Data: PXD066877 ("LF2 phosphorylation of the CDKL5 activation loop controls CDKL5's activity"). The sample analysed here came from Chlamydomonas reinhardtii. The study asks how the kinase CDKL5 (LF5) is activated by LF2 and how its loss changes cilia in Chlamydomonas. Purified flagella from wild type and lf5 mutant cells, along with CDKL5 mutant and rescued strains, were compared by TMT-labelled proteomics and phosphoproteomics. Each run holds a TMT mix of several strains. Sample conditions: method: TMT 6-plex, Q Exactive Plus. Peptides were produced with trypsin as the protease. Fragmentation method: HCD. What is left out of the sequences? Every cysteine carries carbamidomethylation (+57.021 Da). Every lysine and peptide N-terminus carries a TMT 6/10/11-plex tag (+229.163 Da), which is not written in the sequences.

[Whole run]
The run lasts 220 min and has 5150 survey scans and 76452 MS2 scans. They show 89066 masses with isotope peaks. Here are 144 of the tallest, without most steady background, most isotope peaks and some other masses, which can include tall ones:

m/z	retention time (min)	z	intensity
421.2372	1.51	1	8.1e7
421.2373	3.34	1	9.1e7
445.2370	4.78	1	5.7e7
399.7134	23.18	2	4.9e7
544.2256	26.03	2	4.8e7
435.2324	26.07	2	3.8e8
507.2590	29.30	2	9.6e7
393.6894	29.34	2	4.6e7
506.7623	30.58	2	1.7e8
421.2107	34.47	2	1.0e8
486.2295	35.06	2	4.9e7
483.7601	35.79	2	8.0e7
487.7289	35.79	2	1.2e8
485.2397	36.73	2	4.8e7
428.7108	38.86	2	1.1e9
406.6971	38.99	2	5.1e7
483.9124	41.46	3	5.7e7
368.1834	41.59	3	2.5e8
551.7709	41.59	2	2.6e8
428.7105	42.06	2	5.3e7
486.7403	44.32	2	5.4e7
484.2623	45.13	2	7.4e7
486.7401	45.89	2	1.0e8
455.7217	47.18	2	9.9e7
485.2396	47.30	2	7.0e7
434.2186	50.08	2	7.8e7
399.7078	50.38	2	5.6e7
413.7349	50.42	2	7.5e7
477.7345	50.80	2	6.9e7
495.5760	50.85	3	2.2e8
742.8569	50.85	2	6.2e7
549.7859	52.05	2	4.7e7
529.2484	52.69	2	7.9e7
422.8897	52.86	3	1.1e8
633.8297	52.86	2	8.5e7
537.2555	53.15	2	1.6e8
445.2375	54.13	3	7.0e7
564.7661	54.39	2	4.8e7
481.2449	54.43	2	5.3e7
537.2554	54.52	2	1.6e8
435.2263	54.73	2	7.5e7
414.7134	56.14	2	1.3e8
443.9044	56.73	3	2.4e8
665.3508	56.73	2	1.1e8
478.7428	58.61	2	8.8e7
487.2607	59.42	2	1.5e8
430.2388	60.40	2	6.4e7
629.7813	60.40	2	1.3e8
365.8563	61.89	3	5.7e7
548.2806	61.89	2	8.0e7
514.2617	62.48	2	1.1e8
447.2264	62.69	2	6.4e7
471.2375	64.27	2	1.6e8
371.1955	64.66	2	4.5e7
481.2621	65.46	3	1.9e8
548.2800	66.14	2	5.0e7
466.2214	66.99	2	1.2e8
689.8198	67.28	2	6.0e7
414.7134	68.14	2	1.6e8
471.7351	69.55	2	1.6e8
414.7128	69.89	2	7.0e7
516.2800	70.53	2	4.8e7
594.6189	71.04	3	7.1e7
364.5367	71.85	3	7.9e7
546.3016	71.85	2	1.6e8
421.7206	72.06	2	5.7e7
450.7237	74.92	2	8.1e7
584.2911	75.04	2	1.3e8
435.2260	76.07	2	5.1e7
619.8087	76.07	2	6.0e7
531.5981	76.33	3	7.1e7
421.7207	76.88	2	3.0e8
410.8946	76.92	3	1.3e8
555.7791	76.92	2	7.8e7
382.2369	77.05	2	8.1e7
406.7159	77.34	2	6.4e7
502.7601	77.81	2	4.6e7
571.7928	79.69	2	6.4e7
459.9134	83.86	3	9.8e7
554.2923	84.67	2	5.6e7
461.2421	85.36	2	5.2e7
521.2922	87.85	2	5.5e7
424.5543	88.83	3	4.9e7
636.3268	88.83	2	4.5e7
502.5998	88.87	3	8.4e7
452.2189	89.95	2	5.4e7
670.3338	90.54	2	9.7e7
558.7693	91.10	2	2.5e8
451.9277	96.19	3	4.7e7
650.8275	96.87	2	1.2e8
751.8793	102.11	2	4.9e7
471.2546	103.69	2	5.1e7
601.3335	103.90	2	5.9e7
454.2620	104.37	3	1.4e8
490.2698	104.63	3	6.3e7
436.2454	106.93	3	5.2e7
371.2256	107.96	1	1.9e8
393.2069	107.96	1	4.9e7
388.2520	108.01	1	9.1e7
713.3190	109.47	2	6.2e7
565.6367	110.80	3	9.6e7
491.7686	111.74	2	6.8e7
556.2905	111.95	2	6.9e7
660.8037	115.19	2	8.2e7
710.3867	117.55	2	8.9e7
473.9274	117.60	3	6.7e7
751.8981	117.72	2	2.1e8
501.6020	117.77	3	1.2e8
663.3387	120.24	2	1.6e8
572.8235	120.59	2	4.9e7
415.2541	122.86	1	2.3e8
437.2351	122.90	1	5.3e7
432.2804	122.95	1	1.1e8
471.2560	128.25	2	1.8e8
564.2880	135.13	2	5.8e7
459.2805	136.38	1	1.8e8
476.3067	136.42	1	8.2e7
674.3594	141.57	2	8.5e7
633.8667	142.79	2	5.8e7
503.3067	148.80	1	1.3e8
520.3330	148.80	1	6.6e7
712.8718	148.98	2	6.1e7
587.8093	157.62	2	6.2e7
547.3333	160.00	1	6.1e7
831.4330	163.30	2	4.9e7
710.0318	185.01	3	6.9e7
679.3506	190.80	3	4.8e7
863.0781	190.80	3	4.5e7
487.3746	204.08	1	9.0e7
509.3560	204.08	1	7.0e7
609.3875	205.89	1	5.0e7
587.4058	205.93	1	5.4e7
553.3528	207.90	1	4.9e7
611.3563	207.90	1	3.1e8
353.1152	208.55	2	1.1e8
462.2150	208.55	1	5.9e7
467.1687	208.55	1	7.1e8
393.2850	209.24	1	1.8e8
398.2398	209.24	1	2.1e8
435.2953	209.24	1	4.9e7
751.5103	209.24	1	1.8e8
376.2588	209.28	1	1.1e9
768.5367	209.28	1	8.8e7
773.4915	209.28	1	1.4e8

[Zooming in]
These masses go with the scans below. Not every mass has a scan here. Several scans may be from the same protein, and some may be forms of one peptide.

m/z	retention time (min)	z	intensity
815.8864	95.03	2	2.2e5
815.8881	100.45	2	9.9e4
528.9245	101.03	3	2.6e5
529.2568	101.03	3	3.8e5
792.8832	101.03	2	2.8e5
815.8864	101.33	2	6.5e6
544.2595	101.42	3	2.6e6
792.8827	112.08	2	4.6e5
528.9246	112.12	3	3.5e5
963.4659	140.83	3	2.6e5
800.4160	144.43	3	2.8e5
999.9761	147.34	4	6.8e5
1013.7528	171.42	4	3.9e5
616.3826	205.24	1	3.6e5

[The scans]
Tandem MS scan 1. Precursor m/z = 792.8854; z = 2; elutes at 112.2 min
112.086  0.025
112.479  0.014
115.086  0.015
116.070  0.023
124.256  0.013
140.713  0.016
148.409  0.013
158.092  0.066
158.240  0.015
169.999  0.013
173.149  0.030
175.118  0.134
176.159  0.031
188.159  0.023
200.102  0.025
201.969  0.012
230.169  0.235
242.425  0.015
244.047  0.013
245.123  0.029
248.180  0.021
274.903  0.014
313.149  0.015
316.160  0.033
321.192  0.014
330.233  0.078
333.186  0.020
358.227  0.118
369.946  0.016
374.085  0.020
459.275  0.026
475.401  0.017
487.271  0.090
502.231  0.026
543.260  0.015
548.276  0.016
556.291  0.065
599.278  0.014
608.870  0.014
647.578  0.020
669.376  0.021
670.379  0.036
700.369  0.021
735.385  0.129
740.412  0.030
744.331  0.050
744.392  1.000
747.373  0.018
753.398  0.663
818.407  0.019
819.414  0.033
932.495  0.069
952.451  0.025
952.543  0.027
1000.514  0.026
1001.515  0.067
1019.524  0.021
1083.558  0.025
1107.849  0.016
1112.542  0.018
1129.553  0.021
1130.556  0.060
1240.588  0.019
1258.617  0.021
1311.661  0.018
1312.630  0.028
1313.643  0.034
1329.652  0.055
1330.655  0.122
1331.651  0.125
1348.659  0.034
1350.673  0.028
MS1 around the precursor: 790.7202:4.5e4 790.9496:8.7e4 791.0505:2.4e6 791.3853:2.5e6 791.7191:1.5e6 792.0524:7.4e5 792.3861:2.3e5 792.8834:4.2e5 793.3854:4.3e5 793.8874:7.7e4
Fragment matches:
y1 +R	175.118
y3 +AS	333.186
y6 +SGA	548.276
y8 +QA	747.373
y9 +A	818.407
b1 +Q	358.227
b2 +E	487.271
y1-NH3	158.092
y2-NH3	245.123
y3-NH3	316.160
y11-H3PO4	1000.514
y12-H3PO4	1129.553
b3-H3PO4	556.291
b4-H3PO4	669.376
b5-H3PO4	740.412
b9-H3PO4	1083.558
a1	330.233
a2	459.275
immonium R-NH3	112.086
tag ion	230.169
Rank 1: QES[+79.9663]LAQASGAASR
Probability: 99%

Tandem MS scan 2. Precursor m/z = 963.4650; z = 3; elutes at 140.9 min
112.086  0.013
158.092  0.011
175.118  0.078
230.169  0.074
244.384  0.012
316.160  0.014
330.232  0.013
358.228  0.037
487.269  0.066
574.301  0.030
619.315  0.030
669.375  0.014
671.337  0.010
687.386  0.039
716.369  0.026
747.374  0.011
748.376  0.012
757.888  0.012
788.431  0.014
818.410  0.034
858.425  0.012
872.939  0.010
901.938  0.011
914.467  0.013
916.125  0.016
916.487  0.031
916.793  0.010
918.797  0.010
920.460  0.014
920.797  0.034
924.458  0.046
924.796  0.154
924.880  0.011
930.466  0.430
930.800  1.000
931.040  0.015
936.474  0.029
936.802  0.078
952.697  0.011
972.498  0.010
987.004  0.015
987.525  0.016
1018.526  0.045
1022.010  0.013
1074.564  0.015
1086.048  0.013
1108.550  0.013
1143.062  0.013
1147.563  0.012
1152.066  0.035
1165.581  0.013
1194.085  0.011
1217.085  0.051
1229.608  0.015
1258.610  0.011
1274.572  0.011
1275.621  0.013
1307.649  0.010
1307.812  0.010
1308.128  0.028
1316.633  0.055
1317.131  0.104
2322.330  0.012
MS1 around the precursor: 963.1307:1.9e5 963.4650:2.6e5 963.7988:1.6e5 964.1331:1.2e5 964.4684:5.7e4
Fragment matches:
y1 +R	175.118
y7	619.315
y8 +Q	747.374
y9 +A	818.410
y11 +SL	1018.526
y12 +E	1147.563
y13 +Q	1275.621
y14^2 +R	716.369
b1 +Q	358.228
b2 +E	487.269
b3 +S	574.301
b4 +L	687.386
b5 +T	788.431
b6 +Q	916.487
b7 +A	987.525
b8 +S	1074.564
y1-NH3	158.092
y3-NH3	316.160
y10-NH3	914.467
y13-NH3	1258.610
y18-H3PO4^2	858.425
y19-H3PO4^2	901.938
y23-H3PO4^2	1108.550
y24-H3PO4^2	1152.066
b4-H2O	669.375
b13-H3PO4^2	757.888
b18-H3PO4^2	1022.010
b19-H3PO4^2	1086.048
b25-H3PO4^2	1308.128
a1	330.232
p-H3PO4^3	930.466
immonium R-NH3	112.086
tag ion	230.169
y8+i	748.376
p-H3PO4^3+i	930.800
Rank 1: QESLTQASGS[+79.9663]ASRQESLAQASGAASR picked at isotope +1
Probability: 60%
Alternatives: QESLTQASGSAS[+79.9663]RQESLAQASGAASR picked at isotope +1 (confidence 35%)

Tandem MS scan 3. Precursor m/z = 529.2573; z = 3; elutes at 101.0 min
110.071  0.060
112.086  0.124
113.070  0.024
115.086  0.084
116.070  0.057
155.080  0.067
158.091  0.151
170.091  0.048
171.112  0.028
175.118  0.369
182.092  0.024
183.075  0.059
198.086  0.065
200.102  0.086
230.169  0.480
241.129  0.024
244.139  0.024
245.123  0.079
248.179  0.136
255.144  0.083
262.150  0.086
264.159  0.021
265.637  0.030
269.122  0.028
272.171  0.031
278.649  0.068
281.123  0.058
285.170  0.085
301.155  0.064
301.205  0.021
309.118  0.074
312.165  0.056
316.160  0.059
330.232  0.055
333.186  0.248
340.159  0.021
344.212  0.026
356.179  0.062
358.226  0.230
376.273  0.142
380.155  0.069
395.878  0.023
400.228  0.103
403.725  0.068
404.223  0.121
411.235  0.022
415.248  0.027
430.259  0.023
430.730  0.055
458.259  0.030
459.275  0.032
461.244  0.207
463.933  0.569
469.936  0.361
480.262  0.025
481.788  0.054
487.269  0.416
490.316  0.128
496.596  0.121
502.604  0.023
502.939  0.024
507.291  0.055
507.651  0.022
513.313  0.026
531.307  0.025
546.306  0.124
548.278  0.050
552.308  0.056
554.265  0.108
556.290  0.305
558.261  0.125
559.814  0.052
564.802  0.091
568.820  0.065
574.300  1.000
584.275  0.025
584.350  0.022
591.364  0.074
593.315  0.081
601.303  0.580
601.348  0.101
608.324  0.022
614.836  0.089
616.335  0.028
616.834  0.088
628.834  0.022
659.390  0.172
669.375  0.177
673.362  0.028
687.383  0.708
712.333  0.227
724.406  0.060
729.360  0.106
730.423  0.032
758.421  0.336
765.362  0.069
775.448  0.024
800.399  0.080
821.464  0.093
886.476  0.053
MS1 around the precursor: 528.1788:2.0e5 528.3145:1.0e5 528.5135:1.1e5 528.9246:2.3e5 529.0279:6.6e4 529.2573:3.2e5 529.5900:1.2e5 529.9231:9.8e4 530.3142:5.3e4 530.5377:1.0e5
Fragment matches:
y1 +R	175.118
y2 +S	262.150
y3 +A	333.186
y4 +A	404.223
y5 +G	461.244
b1 +Q	358.226
b2 +E	487.269
b3 +S	574.300
b4 +L	687.383
b5 +A	758.421
b6 +Q	886.476
y1-NH3	158.091
y2-H2O	244.139
y2-NH3	245.123
y3-NH3	316.160
y6-H3PO4^2	265.637
y7-H3PO4	601.303
y7-H3PO4^2	301.155
y8-H3PO4	729.360
y9-H3PO4	800.399
b3-H2O	556.290
b4-H2O	669.375
a1	330.232
a2	459.275
a3	546.306
a4	659.390
a5	730.423
int(AQ)	200.102
immonium R-NH3	112.086
tag ion	230.169
Rank 1: QESLAQAS[+79.9663]GAASR picked at isotope +1
Probability: 99%

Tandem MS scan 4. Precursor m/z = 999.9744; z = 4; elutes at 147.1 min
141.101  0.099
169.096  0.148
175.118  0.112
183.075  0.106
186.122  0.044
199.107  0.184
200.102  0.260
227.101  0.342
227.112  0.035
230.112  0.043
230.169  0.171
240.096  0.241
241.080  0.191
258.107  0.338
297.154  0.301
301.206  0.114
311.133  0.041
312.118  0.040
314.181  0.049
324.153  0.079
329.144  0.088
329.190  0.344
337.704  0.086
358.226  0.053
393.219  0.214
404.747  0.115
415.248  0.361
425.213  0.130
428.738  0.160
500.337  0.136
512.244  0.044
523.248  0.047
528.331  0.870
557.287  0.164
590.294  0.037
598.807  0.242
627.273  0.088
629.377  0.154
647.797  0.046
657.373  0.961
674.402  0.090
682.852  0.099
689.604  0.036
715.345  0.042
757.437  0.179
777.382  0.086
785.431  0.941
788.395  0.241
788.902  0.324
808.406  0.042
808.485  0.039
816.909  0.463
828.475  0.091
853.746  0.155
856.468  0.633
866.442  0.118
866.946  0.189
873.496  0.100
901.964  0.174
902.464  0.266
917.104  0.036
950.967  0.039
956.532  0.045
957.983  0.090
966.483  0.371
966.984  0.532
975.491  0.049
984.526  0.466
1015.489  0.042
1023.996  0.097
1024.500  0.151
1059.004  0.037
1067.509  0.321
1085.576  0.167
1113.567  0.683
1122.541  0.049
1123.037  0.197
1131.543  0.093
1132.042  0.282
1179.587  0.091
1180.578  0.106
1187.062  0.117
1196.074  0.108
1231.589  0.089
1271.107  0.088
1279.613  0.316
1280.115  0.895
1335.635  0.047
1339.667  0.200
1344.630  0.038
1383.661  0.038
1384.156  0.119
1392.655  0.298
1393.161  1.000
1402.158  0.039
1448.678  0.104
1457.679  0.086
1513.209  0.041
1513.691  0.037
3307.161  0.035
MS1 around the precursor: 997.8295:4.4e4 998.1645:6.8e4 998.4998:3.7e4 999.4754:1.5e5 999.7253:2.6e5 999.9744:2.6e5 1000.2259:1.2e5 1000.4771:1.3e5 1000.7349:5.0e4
Fragment matches:
y1 +R	175.118
y8	777.382
y12^2	647.797
b1 +A	301.206
b2 +G	358.226
b3 +G	415.248
b4 +L	528.331
b5 +E	657.373
b6 +Q	785.431
b7 +A	856.468
b8 +Q	984.526
b9 +E	1113.567
b11 +PE	1339.667
y12-H3PO4^2	598.807
y14-H3PO4^2	682.852
y17-H3PO4^2	788.395
y18-H3PO4^2	816.909
y19-H3PO4^2	866.442
y20-H3PO4^2	901.964
y21-H3PO4^2	966.483
y22-H3PO4^2	1023.996
y23-H3PO4^2	1067.509
y24-H3PO4^2	1131.543
y27-H3PO4^2	1279.613
y29-H3PO4^2	1392.655
a4	500.337
a5	629.377
a6	757.437
a7	828.475
a8	956.532
a9	1085.576
int(PA-CO)	141.101
int(PA)	169.096
int(EP-CO)	199.107
int(QA)	200.102
int(EP)	227.101
int(AAS)	230.112
int(EQ-H2O)	240.096
int(EQ)	258.107
int(PAQ)	297.154
int(EQA-H2O)	311.133
int(PEP)	324.153
int(EQA)	329.144
int(PAQQ)	425.213
int(PAQQS)	512.244
int(PEPAQ)	523.248
int(PAQQSD)	627.273
tag ion	230.169
y17-H3PO4^2+i	788.902
y19-H3PO4^2+i	866.946
y20-H3PO4^2+i	902.464
y21-H3PO4^2+i	966.984
y22-H3PO4^2+i	1024.500
y24-H3PO4^2+i	1132.042
y27-H3PO4^2+i	1280.115
y29-H3PO4^2+i	1393.161
Rank 1: AGGLEQAQEPEPAQQSDEAVGPGGPAPPS[+79.9663]RSASQAASR picked at isotope +2
Probability: 45%
Alternatives: AGGLEQAQEPEPAQ[+0.9840]QSDEAVGPGGPAPPS[+79.9663]RSASQAASR picked at isotope +1 (confidence 20%); AGGLEQAQEPEPAQQSDEAVGPGGPAPPSRSASQAAS[+79.9663]R picked at isotope +2 (confidence 10%); AGGLEQAQEPEPAQQ[+0.9840]SDEAVGPGGPAPPS[+79.9663]RSASQAASR picked at isotope +1 (confidence 10%)

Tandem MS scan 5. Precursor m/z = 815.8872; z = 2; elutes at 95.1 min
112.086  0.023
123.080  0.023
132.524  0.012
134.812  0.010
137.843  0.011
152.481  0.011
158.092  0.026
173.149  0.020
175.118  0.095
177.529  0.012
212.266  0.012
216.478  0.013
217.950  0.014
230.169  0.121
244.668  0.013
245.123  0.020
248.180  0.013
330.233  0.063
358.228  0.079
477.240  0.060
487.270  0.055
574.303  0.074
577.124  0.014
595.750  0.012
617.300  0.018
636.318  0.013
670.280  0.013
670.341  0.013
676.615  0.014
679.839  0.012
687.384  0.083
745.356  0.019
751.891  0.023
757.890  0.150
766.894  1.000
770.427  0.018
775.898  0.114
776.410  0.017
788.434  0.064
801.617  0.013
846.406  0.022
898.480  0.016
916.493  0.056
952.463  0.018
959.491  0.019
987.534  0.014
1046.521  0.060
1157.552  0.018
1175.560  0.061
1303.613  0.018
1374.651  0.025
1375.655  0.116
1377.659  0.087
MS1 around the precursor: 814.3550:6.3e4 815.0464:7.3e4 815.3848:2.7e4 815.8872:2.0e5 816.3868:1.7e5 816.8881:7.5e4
Fragment matches:
y1 +R	175.118
y5	477.240
b1 +Q	358.228
b2 +E	487.270
b3 +S	574.303
b4 +L	687.384
b5 +T	788.434
b6 +Q	916.493
b7 +A	987.534
y1-NH3	158.092
y2-NH3	245.123
y7-H3PO4	617.300
y8-H3PO4	745.356
y9-H3PO4	846.406
y10-H3PO4	959.491
y11-H3PO4	1046.521
y12-H3PO4	1175.560
b5-H2O	770.427
b6-H2O	898.480
a1	330.233
p-H3PO4^2	766.894
immonium R-NH3	112.086
tag ion	230.169
Rank 1: QESLTQAS[+79.9663]GSASR
Probability: 95%

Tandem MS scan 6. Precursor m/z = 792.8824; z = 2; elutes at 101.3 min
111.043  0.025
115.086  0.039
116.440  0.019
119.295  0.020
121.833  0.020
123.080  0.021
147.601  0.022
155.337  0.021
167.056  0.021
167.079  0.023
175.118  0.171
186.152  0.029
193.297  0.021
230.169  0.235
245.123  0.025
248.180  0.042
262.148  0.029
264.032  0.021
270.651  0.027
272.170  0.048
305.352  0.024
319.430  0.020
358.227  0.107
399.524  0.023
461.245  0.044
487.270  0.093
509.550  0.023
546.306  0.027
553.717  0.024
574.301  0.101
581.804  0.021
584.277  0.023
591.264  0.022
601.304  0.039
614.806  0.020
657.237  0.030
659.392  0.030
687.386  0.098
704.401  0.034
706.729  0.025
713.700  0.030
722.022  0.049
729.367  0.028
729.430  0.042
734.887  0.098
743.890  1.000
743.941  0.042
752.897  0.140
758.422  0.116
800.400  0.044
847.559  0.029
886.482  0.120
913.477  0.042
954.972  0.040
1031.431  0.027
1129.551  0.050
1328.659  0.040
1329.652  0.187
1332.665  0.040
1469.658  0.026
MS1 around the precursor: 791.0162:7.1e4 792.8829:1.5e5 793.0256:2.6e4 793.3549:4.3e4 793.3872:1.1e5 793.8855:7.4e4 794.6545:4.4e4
The same precursor as scan 1, but 11 min earlier. A modification may sit on another residue here, which would move the fragments between the two sites. Shared peaks include that scan's b1, b2 and y1.
Fragment matches:
y1 +R	175.118
y2 +S	262.148
y5 +GAA	461.245
b1 +Q	358.227
b2 +E	487.270
b3 +S	574.301
b4 +L	687.386
b5 +A	758.422
b6 +Q	886.482
y2-NH3	245.123
y7-H3PO4	601.304
y8-H3PO4	729.367
y9-H3PO4	800.400
y10-H3PO4	913.477
y12-H3PO4	1129.551
a3	546.306
a4	659.392
p-H3PO4^2	743.890
tag ion	230.169
Rank 1: QESLAQAS[+79.9663]GAASR
Probability: 99%

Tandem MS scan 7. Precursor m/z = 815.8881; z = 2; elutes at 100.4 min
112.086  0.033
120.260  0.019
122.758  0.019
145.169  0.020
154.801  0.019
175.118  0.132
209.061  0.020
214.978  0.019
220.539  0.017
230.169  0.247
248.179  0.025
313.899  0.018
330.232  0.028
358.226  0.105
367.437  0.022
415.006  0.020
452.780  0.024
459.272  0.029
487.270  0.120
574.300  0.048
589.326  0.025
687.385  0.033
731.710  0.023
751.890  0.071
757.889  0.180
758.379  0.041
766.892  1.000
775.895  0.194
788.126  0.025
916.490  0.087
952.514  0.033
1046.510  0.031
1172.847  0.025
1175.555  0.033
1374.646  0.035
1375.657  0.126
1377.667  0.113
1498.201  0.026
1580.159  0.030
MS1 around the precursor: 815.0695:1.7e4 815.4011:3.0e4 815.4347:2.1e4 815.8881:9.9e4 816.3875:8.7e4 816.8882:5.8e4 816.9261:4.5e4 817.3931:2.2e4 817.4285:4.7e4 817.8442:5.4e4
Fragment matches:
y1 +R	175.118
b1 +Q	358.226
b2 +E	487.270
b3 +S	574.300
b4 +L	687.385
b6 +TQ	916.490
y11-H3PO4	1046.510
y12-H3PO4	1175.555
a1	330.232
a2	459.272
p-H3PO4^2	766.892
immonium R-NH3	112.086
tag ion	230.169
Rank 1: QESLTQAS[+79.9663]GSASR
Probability: 35%
Alternatives: QESLTQASGSAS[+79.9663]R (confidence 35%); QESLTQASGS[+79.9663]ASR (confidence 25%)

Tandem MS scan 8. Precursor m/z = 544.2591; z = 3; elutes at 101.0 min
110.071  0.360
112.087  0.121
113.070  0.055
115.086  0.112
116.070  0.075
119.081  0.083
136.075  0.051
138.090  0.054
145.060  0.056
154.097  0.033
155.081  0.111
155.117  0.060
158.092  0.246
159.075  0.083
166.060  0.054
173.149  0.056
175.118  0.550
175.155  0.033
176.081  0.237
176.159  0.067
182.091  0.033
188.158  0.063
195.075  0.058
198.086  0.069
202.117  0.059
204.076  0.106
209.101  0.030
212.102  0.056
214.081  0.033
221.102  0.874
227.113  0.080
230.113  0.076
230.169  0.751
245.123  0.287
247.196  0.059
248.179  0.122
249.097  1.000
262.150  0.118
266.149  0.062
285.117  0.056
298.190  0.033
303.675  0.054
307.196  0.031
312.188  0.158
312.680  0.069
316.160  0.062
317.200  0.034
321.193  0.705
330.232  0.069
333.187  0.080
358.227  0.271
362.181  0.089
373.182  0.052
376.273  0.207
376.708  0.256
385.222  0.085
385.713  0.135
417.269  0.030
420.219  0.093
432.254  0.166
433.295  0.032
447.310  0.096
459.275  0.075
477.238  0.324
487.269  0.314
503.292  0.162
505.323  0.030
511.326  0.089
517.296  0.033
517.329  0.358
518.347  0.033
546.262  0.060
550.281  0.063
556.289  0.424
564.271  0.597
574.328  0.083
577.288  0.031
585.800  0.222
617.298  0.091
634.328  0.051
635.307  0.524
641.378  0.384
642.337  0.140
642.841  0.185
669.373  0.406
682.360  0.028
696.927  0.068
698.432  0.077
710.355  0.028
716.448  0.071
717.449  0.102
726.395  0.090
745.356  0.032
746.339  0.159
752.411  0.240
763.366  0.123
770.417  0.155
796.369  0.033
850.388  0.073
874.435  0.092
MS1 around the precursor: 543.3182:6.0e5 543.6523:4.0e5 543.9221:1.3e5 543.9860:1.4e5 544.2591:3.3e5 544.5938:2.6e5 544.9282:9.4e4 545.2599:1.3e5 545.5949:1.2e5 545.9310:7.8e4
The same neutral mass as scan 5, in a different charge state, but 6 min later. A modification may sit on another residue here, which would move the fragments between the two sites. Shared peaks include that scan's b1, b2, y1 and y5.
Fragment matches:
y1 +R	175.118
y2 +S	262.150
y3 +A	333.187
y4 +S	420.219
y5 +G	477.238
y6 +S	564.271
y7 +A	635.307
y8 +Q	763.366
b1 +Q	358.227
b2 +E	487.269
y1-NH3	158.092
y2-NH3	245.123
y3-NH3	316.160
y6-H2O	546.262
y7-H2O	617.298
y8-H2O	745.356
y8-NH3	746.339
y8-H2O^2	373.182
b3-H3PO4	556.289
b4-H3PO4	669.373
b5-H3PO4	770.417
b5-H2O	850.388
a1	330.232
a2	459.275
immonium R-NH3	112.087
tag ion	230.169
Rank 1: QES[+79.9663]LTQASGSASR
Probability: 99%

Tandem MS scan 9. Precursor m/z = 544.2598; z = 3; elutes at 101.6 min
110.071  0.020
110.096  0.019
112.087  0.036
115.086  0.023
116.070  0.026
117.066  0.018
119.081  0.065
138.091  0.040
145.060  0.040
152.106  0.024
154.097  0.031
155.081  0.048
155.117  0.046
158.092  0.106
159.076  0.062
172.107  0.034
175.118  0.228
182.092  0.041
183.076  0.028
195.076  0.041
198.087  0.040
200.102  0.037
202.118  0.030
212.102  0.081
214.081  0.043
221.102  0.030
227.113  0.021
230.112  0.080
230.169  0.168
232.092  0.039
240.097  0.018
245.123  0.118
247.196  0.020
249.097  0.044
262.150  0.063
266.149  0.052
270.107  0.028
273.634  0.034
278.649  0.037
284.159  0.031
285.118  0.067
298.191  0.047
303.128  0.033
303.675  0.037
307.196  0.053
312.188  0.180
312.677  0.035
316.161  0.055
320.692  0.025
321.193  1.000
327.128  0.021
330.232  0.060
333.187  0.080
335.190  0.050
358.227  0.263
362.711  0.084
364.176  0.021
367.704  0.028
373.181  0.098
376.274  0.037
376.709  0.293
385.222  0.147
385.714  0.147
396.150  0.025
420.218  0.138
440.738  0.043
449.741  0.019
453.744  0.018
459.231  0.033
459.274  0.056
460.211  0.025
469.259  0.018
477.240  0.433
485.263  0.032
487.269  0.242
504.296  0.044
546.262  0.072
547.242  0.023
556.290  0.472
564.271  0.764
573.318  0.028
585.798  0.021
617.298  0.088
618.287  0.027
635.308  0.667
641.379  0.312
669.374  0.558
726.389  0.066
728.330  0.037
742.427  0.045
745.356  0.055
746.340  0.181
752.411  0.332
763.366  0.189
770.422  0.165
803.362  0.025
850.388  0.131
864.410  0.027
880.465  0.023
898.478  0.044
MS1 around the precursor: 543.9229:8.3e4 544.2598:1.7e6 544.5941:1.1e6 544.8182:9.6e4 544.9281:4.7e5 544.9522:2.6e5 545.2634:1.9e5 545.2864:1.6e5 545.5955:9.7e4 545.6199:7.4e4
The same precursor as scan 8. The peaks in common include that scan's y1, y2, y3, y4, y5, y6, y7 and y8.
Fragment matches:
y1 +R	175.118
y2 +S	262.150
y3 +A	333.187
y4 +S	420.218
y5 +G	477.240
y6 +S	564.271
y7 +A	635.308
y8 +Q	763.366
y9 +T	864.410
b1 +Q	358.227
b2 +E	487.269
y1-NH3	158.092
y2-NH3	245.123
y3-NH3	316.161
y5-H2O	459.231
y5-NH3	460.211
y6-H2O	546.262
y6-NH3	547.242
y6-H2O^2	273.634
y7-H2O	617.298
y7-NH3	618.287
y8-H2O	745.356
y8-NH3	746.340
y8-H2O^2	373.181
b2-H2O	469.259
b3-H3PO4	556.290
b4-H3PO4	669.374
b5-H3PO4	770.422
b5-H2O	850.388
b6-H3PO4	898.478
a1	330.232
a2	459.274
int(SG-CO)	117.066
int(SG)	145.060
int(AS)	159.076
int(QA-CO)	172.107
int(QA)	200.102
int(TQ-CO)	202.118
int(TQ-H2O)	212.102
int(SGS-H2O)	214.081
int(TQ)	230.112
int(SGS)	232.092
int(ASGS)	303.128
immonium R-NH3	112.087
tag ion	230.169
Rank 1: QES[+79.9663]LTQASGSASR
Probability: 99%

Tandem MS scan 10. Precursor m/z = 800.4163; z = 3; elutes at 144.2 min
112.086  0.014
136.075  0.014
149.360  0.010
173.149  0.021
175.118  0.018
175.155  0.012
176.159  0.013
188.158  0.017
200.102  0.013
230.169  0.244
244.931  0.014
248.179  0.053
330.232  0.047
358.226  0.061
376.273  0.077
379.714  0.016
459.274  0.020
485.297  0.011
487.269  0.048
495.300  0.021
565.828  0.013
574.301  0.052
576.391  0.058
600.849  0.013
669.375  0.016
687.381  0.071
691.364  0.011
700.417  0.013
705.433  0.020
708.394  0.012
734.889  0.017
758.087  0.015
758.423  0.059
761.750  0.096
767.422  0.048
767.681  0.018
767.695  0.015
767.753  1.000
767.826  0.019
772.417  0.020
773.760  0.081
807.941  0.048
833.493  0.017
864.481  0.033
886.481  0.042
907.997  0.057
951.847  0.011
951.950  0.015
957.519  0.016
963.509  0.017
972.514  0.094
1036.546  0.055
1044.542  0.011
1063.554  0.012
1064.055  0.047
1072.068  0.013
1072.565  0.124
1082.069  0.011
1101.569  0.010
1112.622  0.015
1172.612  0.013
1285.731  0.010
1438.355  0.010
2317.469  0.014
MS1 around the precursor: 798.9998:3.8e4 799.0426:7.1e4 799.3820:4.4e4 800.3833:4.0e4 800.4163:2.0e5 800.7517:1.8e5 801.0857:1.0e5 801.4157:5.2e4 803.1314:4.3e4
Relative to scan 6, the neutral mass is about 814.48 Da heavier. Recurring here: scan 6's b1, b2, b3, b4, b5 and b6.
Fragment matches:
y1 +K	376.273
y3 +SL	576.391
y4 +E	705.433
y5 +Q	833.493
y6^2 +R	495.300
b1 +Q	358.226
b2 +E	487.269
b3 +S	574.301
b4 +L	687.381
b5 +A	758.423
b6 +Q	886.481
b7 +A	957.519
b8 +S	1044.542
b9 +G	1101.569
b10 +A	1172.612
y9-H3PO4^2	600.849
y12-H3PO4^2	708.394
y13-H3PO4^2	772.417
y14-H3PO4^2	807.941
y15-H3PO4^2	864.481
y16-H3PO4^2	907.997
y17-H3PO4^2	972.514
b4-H2O	669.375
b13-H3PO4^2	734.889
a1	330.232
a2	459.274
p-H3PO4^3	767.753
int(AQ)	200.102
immonium R-NH3	112.086
tag ion	230.169
Rank 1: QESLAQASGAAS[+79.9663]RQESLK
Probability: 99%

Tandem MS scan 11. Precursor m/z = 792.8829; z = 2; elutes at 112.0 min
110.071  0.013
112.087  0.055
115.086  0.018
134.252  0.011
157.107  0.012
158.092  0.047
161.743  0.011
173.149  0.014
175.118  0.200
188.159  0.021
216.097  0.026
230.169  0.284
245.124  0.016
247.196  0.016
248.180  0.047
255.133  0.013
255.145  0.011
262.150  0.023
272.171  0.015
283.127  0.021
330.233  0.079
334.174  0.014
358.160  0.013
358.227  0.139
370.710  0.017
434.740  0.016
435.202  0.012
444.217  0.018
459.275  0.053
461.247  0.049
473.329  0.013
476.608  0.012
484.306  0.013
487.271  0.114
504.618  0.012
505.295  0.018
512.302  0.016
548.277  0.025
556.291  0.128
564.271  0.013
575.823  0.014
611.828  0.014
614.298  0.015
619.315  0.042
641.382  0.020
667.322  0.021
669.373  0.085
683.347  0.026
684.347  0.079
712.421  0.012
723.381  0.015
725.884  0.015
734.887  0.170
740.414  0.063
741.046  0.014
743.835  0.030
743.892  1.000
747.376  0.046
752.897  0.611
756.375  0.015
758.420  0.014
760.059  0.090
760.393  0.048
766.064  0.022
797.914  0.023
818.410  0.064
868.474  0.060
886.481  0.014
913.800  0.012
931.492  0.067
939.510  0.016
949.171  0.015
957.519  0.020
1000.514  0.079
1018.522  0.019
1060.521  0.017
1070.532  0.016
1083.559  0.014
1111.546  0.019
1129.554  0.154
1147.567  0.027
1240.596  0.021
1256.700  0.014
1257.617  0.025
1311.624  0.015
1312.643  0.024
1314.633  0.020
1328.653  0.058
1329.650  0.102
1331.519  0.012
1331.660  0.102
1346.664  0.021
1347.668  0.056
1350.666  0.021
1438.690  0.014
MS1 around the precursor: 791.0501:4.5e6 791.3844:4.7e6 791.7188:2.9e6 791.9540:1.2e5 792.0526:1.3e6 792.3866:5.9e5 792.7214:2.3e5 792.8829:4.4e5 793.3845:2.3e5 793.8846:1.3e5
The same precursor as scan 6, but 11 min later. A modification may sit on another residue here, which would move the fragments between the two sites. The peaks in common include that scan's b1, b2, y1, y2 and y5.
Fragment matches:
y1 +R	175.118
y2 +S	262.150
y5 +GAA	461.247
y6 +S	548.277
y7 +A	619.315
y8 +Q	747.376
y9 +A	818.410
y10 +L	931.492
b1 +Q	358.227
b2 +E	487.271
y1-H2O	157.107
y1-NH3	158.092
y2-NH3	245.124
y5-NH3	444.217
y11-H3PO4	1000.514
y12-H3PO4	1129.554
b3-H3PO4	556.291
b4-H3PO4	669.373
b5-H3PO4	740.414
b6-H3PO4	868.474
b7-H3PO4	939.510
b9-H3PO4	1083.559
a1	330.233
a2	459.275
p-H3PO4^2	743.892
int(ASG)	216.097
immonium R-NH3	112.087
tag ion	230.169
Rank 1: QES[+79.9663]LAQASGAASR
Probability: 99%

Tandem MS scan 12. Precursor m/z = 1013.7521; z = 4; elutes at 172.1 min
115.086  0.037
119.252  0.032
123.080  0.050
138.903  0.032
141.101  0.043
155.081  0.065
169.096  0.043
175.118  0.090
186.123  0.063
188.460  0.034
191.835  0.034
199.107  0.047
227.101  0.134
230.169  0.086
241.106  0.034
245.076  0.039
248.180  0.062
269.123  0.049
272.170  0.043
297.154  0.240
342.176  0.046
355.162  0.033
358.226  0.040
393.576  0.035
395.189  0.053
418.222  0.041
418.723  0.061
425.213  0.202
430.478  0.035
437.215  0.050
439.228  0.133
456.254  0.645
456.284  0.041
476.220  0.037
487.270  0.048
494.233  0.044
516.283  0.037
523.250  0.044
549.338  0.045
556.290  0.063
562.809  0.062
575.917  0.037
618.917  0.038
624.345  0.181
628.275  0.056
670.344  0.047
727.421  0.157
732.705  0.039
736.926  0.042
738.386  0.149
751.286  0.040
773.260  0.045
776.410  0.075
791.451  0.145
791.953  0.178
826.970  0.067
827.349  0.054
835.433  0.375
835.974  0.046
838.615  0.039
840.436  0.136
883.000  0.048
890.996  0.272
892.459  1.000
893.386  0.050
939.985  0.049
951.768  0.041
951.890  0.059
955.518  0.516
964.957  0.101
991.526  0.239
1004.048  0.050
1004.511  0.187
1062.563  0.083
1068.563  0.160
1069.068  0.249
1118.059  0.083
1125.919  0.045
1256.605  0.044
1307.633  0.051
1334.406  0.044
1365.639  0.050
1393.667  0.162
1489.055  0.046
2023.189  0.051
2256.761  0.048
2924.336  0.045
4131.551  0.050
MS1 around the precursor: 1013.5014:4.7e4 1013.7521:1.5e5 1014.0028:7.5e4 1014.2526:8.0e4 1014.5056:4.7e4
Fragment matches:
y1 +R	175.118
y4 +PPS	456.254
y6 +PA	624.345
y8 +GG	738.386
y9 +P	835.433
y9^2	418.222
y10 +G	892.459
y11 +V	991.526
y12 +A	1062.563
y15 +SDE	1393.667
b1 +Q	358.226
b2 +E	487.270
b5^2 +S[+79.9663]LK	562.809
b10^2	776.410
b11^2 +Q	840.436
b13^2 +AQ	939.985
b14^2 +E	1004.511
y3-NH3	342.176
y4-NH3	439.228
y20-H2O^2	964.957
b3-H3PO4	556.290
b6-H3PO4^2	549.338
b10-H3PO4^2	727.421
b11-H3PO4^2	791.451
b12-H3PO4^2	826.970
b13-H3PO4^2	890.996
b14-H3PO4^2	955.518
b15-H3PO4^2	1004.048
b16-H3PO4^2	1068.563
int(PA-CO)	141.101
int(GP)	155.081
int(PA)	169.096
int(EP-CO)	199.107
int(EP)	227.101
int(DE)	245.076
int(GPGG)	269.123
int(PAQ)	297.154
int(QEP)	355.162
int(PEPA)	395.189
int(PAQQ)	425.213
int(PEPAQ)	523.250
tag ion	230.169
y9^2+i	418.723
b11-H3PO4^2+i	791.953
b16-H3PO4^2+i	1069.068
Rank 1: QES[+79.9663]LKAGGLEQAQEPEPAQQSDEAVGPGGPAPPSR picked at isotope +1
Probability: 98%

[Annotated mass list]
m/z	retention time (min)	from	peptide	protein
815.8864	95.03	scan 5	QESLTQAS[+79.9663]GSASR	Uncharacterized protein (A0A2K3CUY1)
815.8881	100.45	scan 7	QESLTQAS[+79.9663]GSASR (site uncertain)	Uncharacterized protein (A0A2K3CUY1)
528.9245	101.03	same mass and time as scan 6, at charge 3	QESLAQAS[+79.9663]GAASR	Uncharacterized protein (A0A2K3CUY1)
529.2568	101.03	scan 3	QESLAQAS[+79.9663]GAASR picked at isotope +1	Uncharacterized protein (A0A2K3CUY1)
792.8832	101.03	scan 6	QESLAQAS[+79.9663]GAASR	Uncharacterized protein (A0A2K3CUY1)
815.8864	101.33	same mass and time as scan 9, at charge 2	QES[+79.9663]LTQASGSASR	Uncharacterized protein (A0A2K3CUY1)
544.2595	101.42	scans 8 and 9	QES[+79.9663]LTQASGSASR	Uncharacterized protein (A0A2K3CUY1)
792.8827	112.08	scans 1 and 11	QES[+79.9663]LAQASGAASR	Uncharacterized protein (A0A2K3CUY1)
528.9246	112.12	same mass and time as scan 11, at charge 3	QES[+79.9663]LAQASGAASR	Uncharacterized protein (A0A2K3CUY1)
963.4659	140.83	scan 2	QESLTQASGS[+79.9663]ASRQESLAQASGAASR picked at isotope +1 (site uncertain)	Uncharacterized protein (A0A2K3CUY1)
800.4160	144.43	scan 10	QESLAQASGAAS[+79.9663]RQESLK	Uncharacterized protein (A0A2K3CUY1)
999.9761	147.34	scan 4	AGGLEQAQEPEPAQQSDEAVGPGGPAPPS[+79.9663]RSASQAASR picked at isotope +2 (modification uncertain)	Uncharacterized protein (A0A2K3CUY1)
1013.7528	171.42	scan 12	QES[+79.9663]LKAGGLEQAQEPEPAQQSDEAVGPGGPAPPSR picked at isotope +1	Uncharacterized protein (A0A2K3CUY1)
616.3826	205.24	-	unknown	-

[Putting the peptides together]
- Scans 1, 2, 3, 4, 5, 6, 7, 8, 9, 10, 11 and 12: 6 peptides of Uncharacterized protein (CHLRE_16g682850v5, A0A2K3CUY1). These scans cover residues 591-659 of its 864 residues.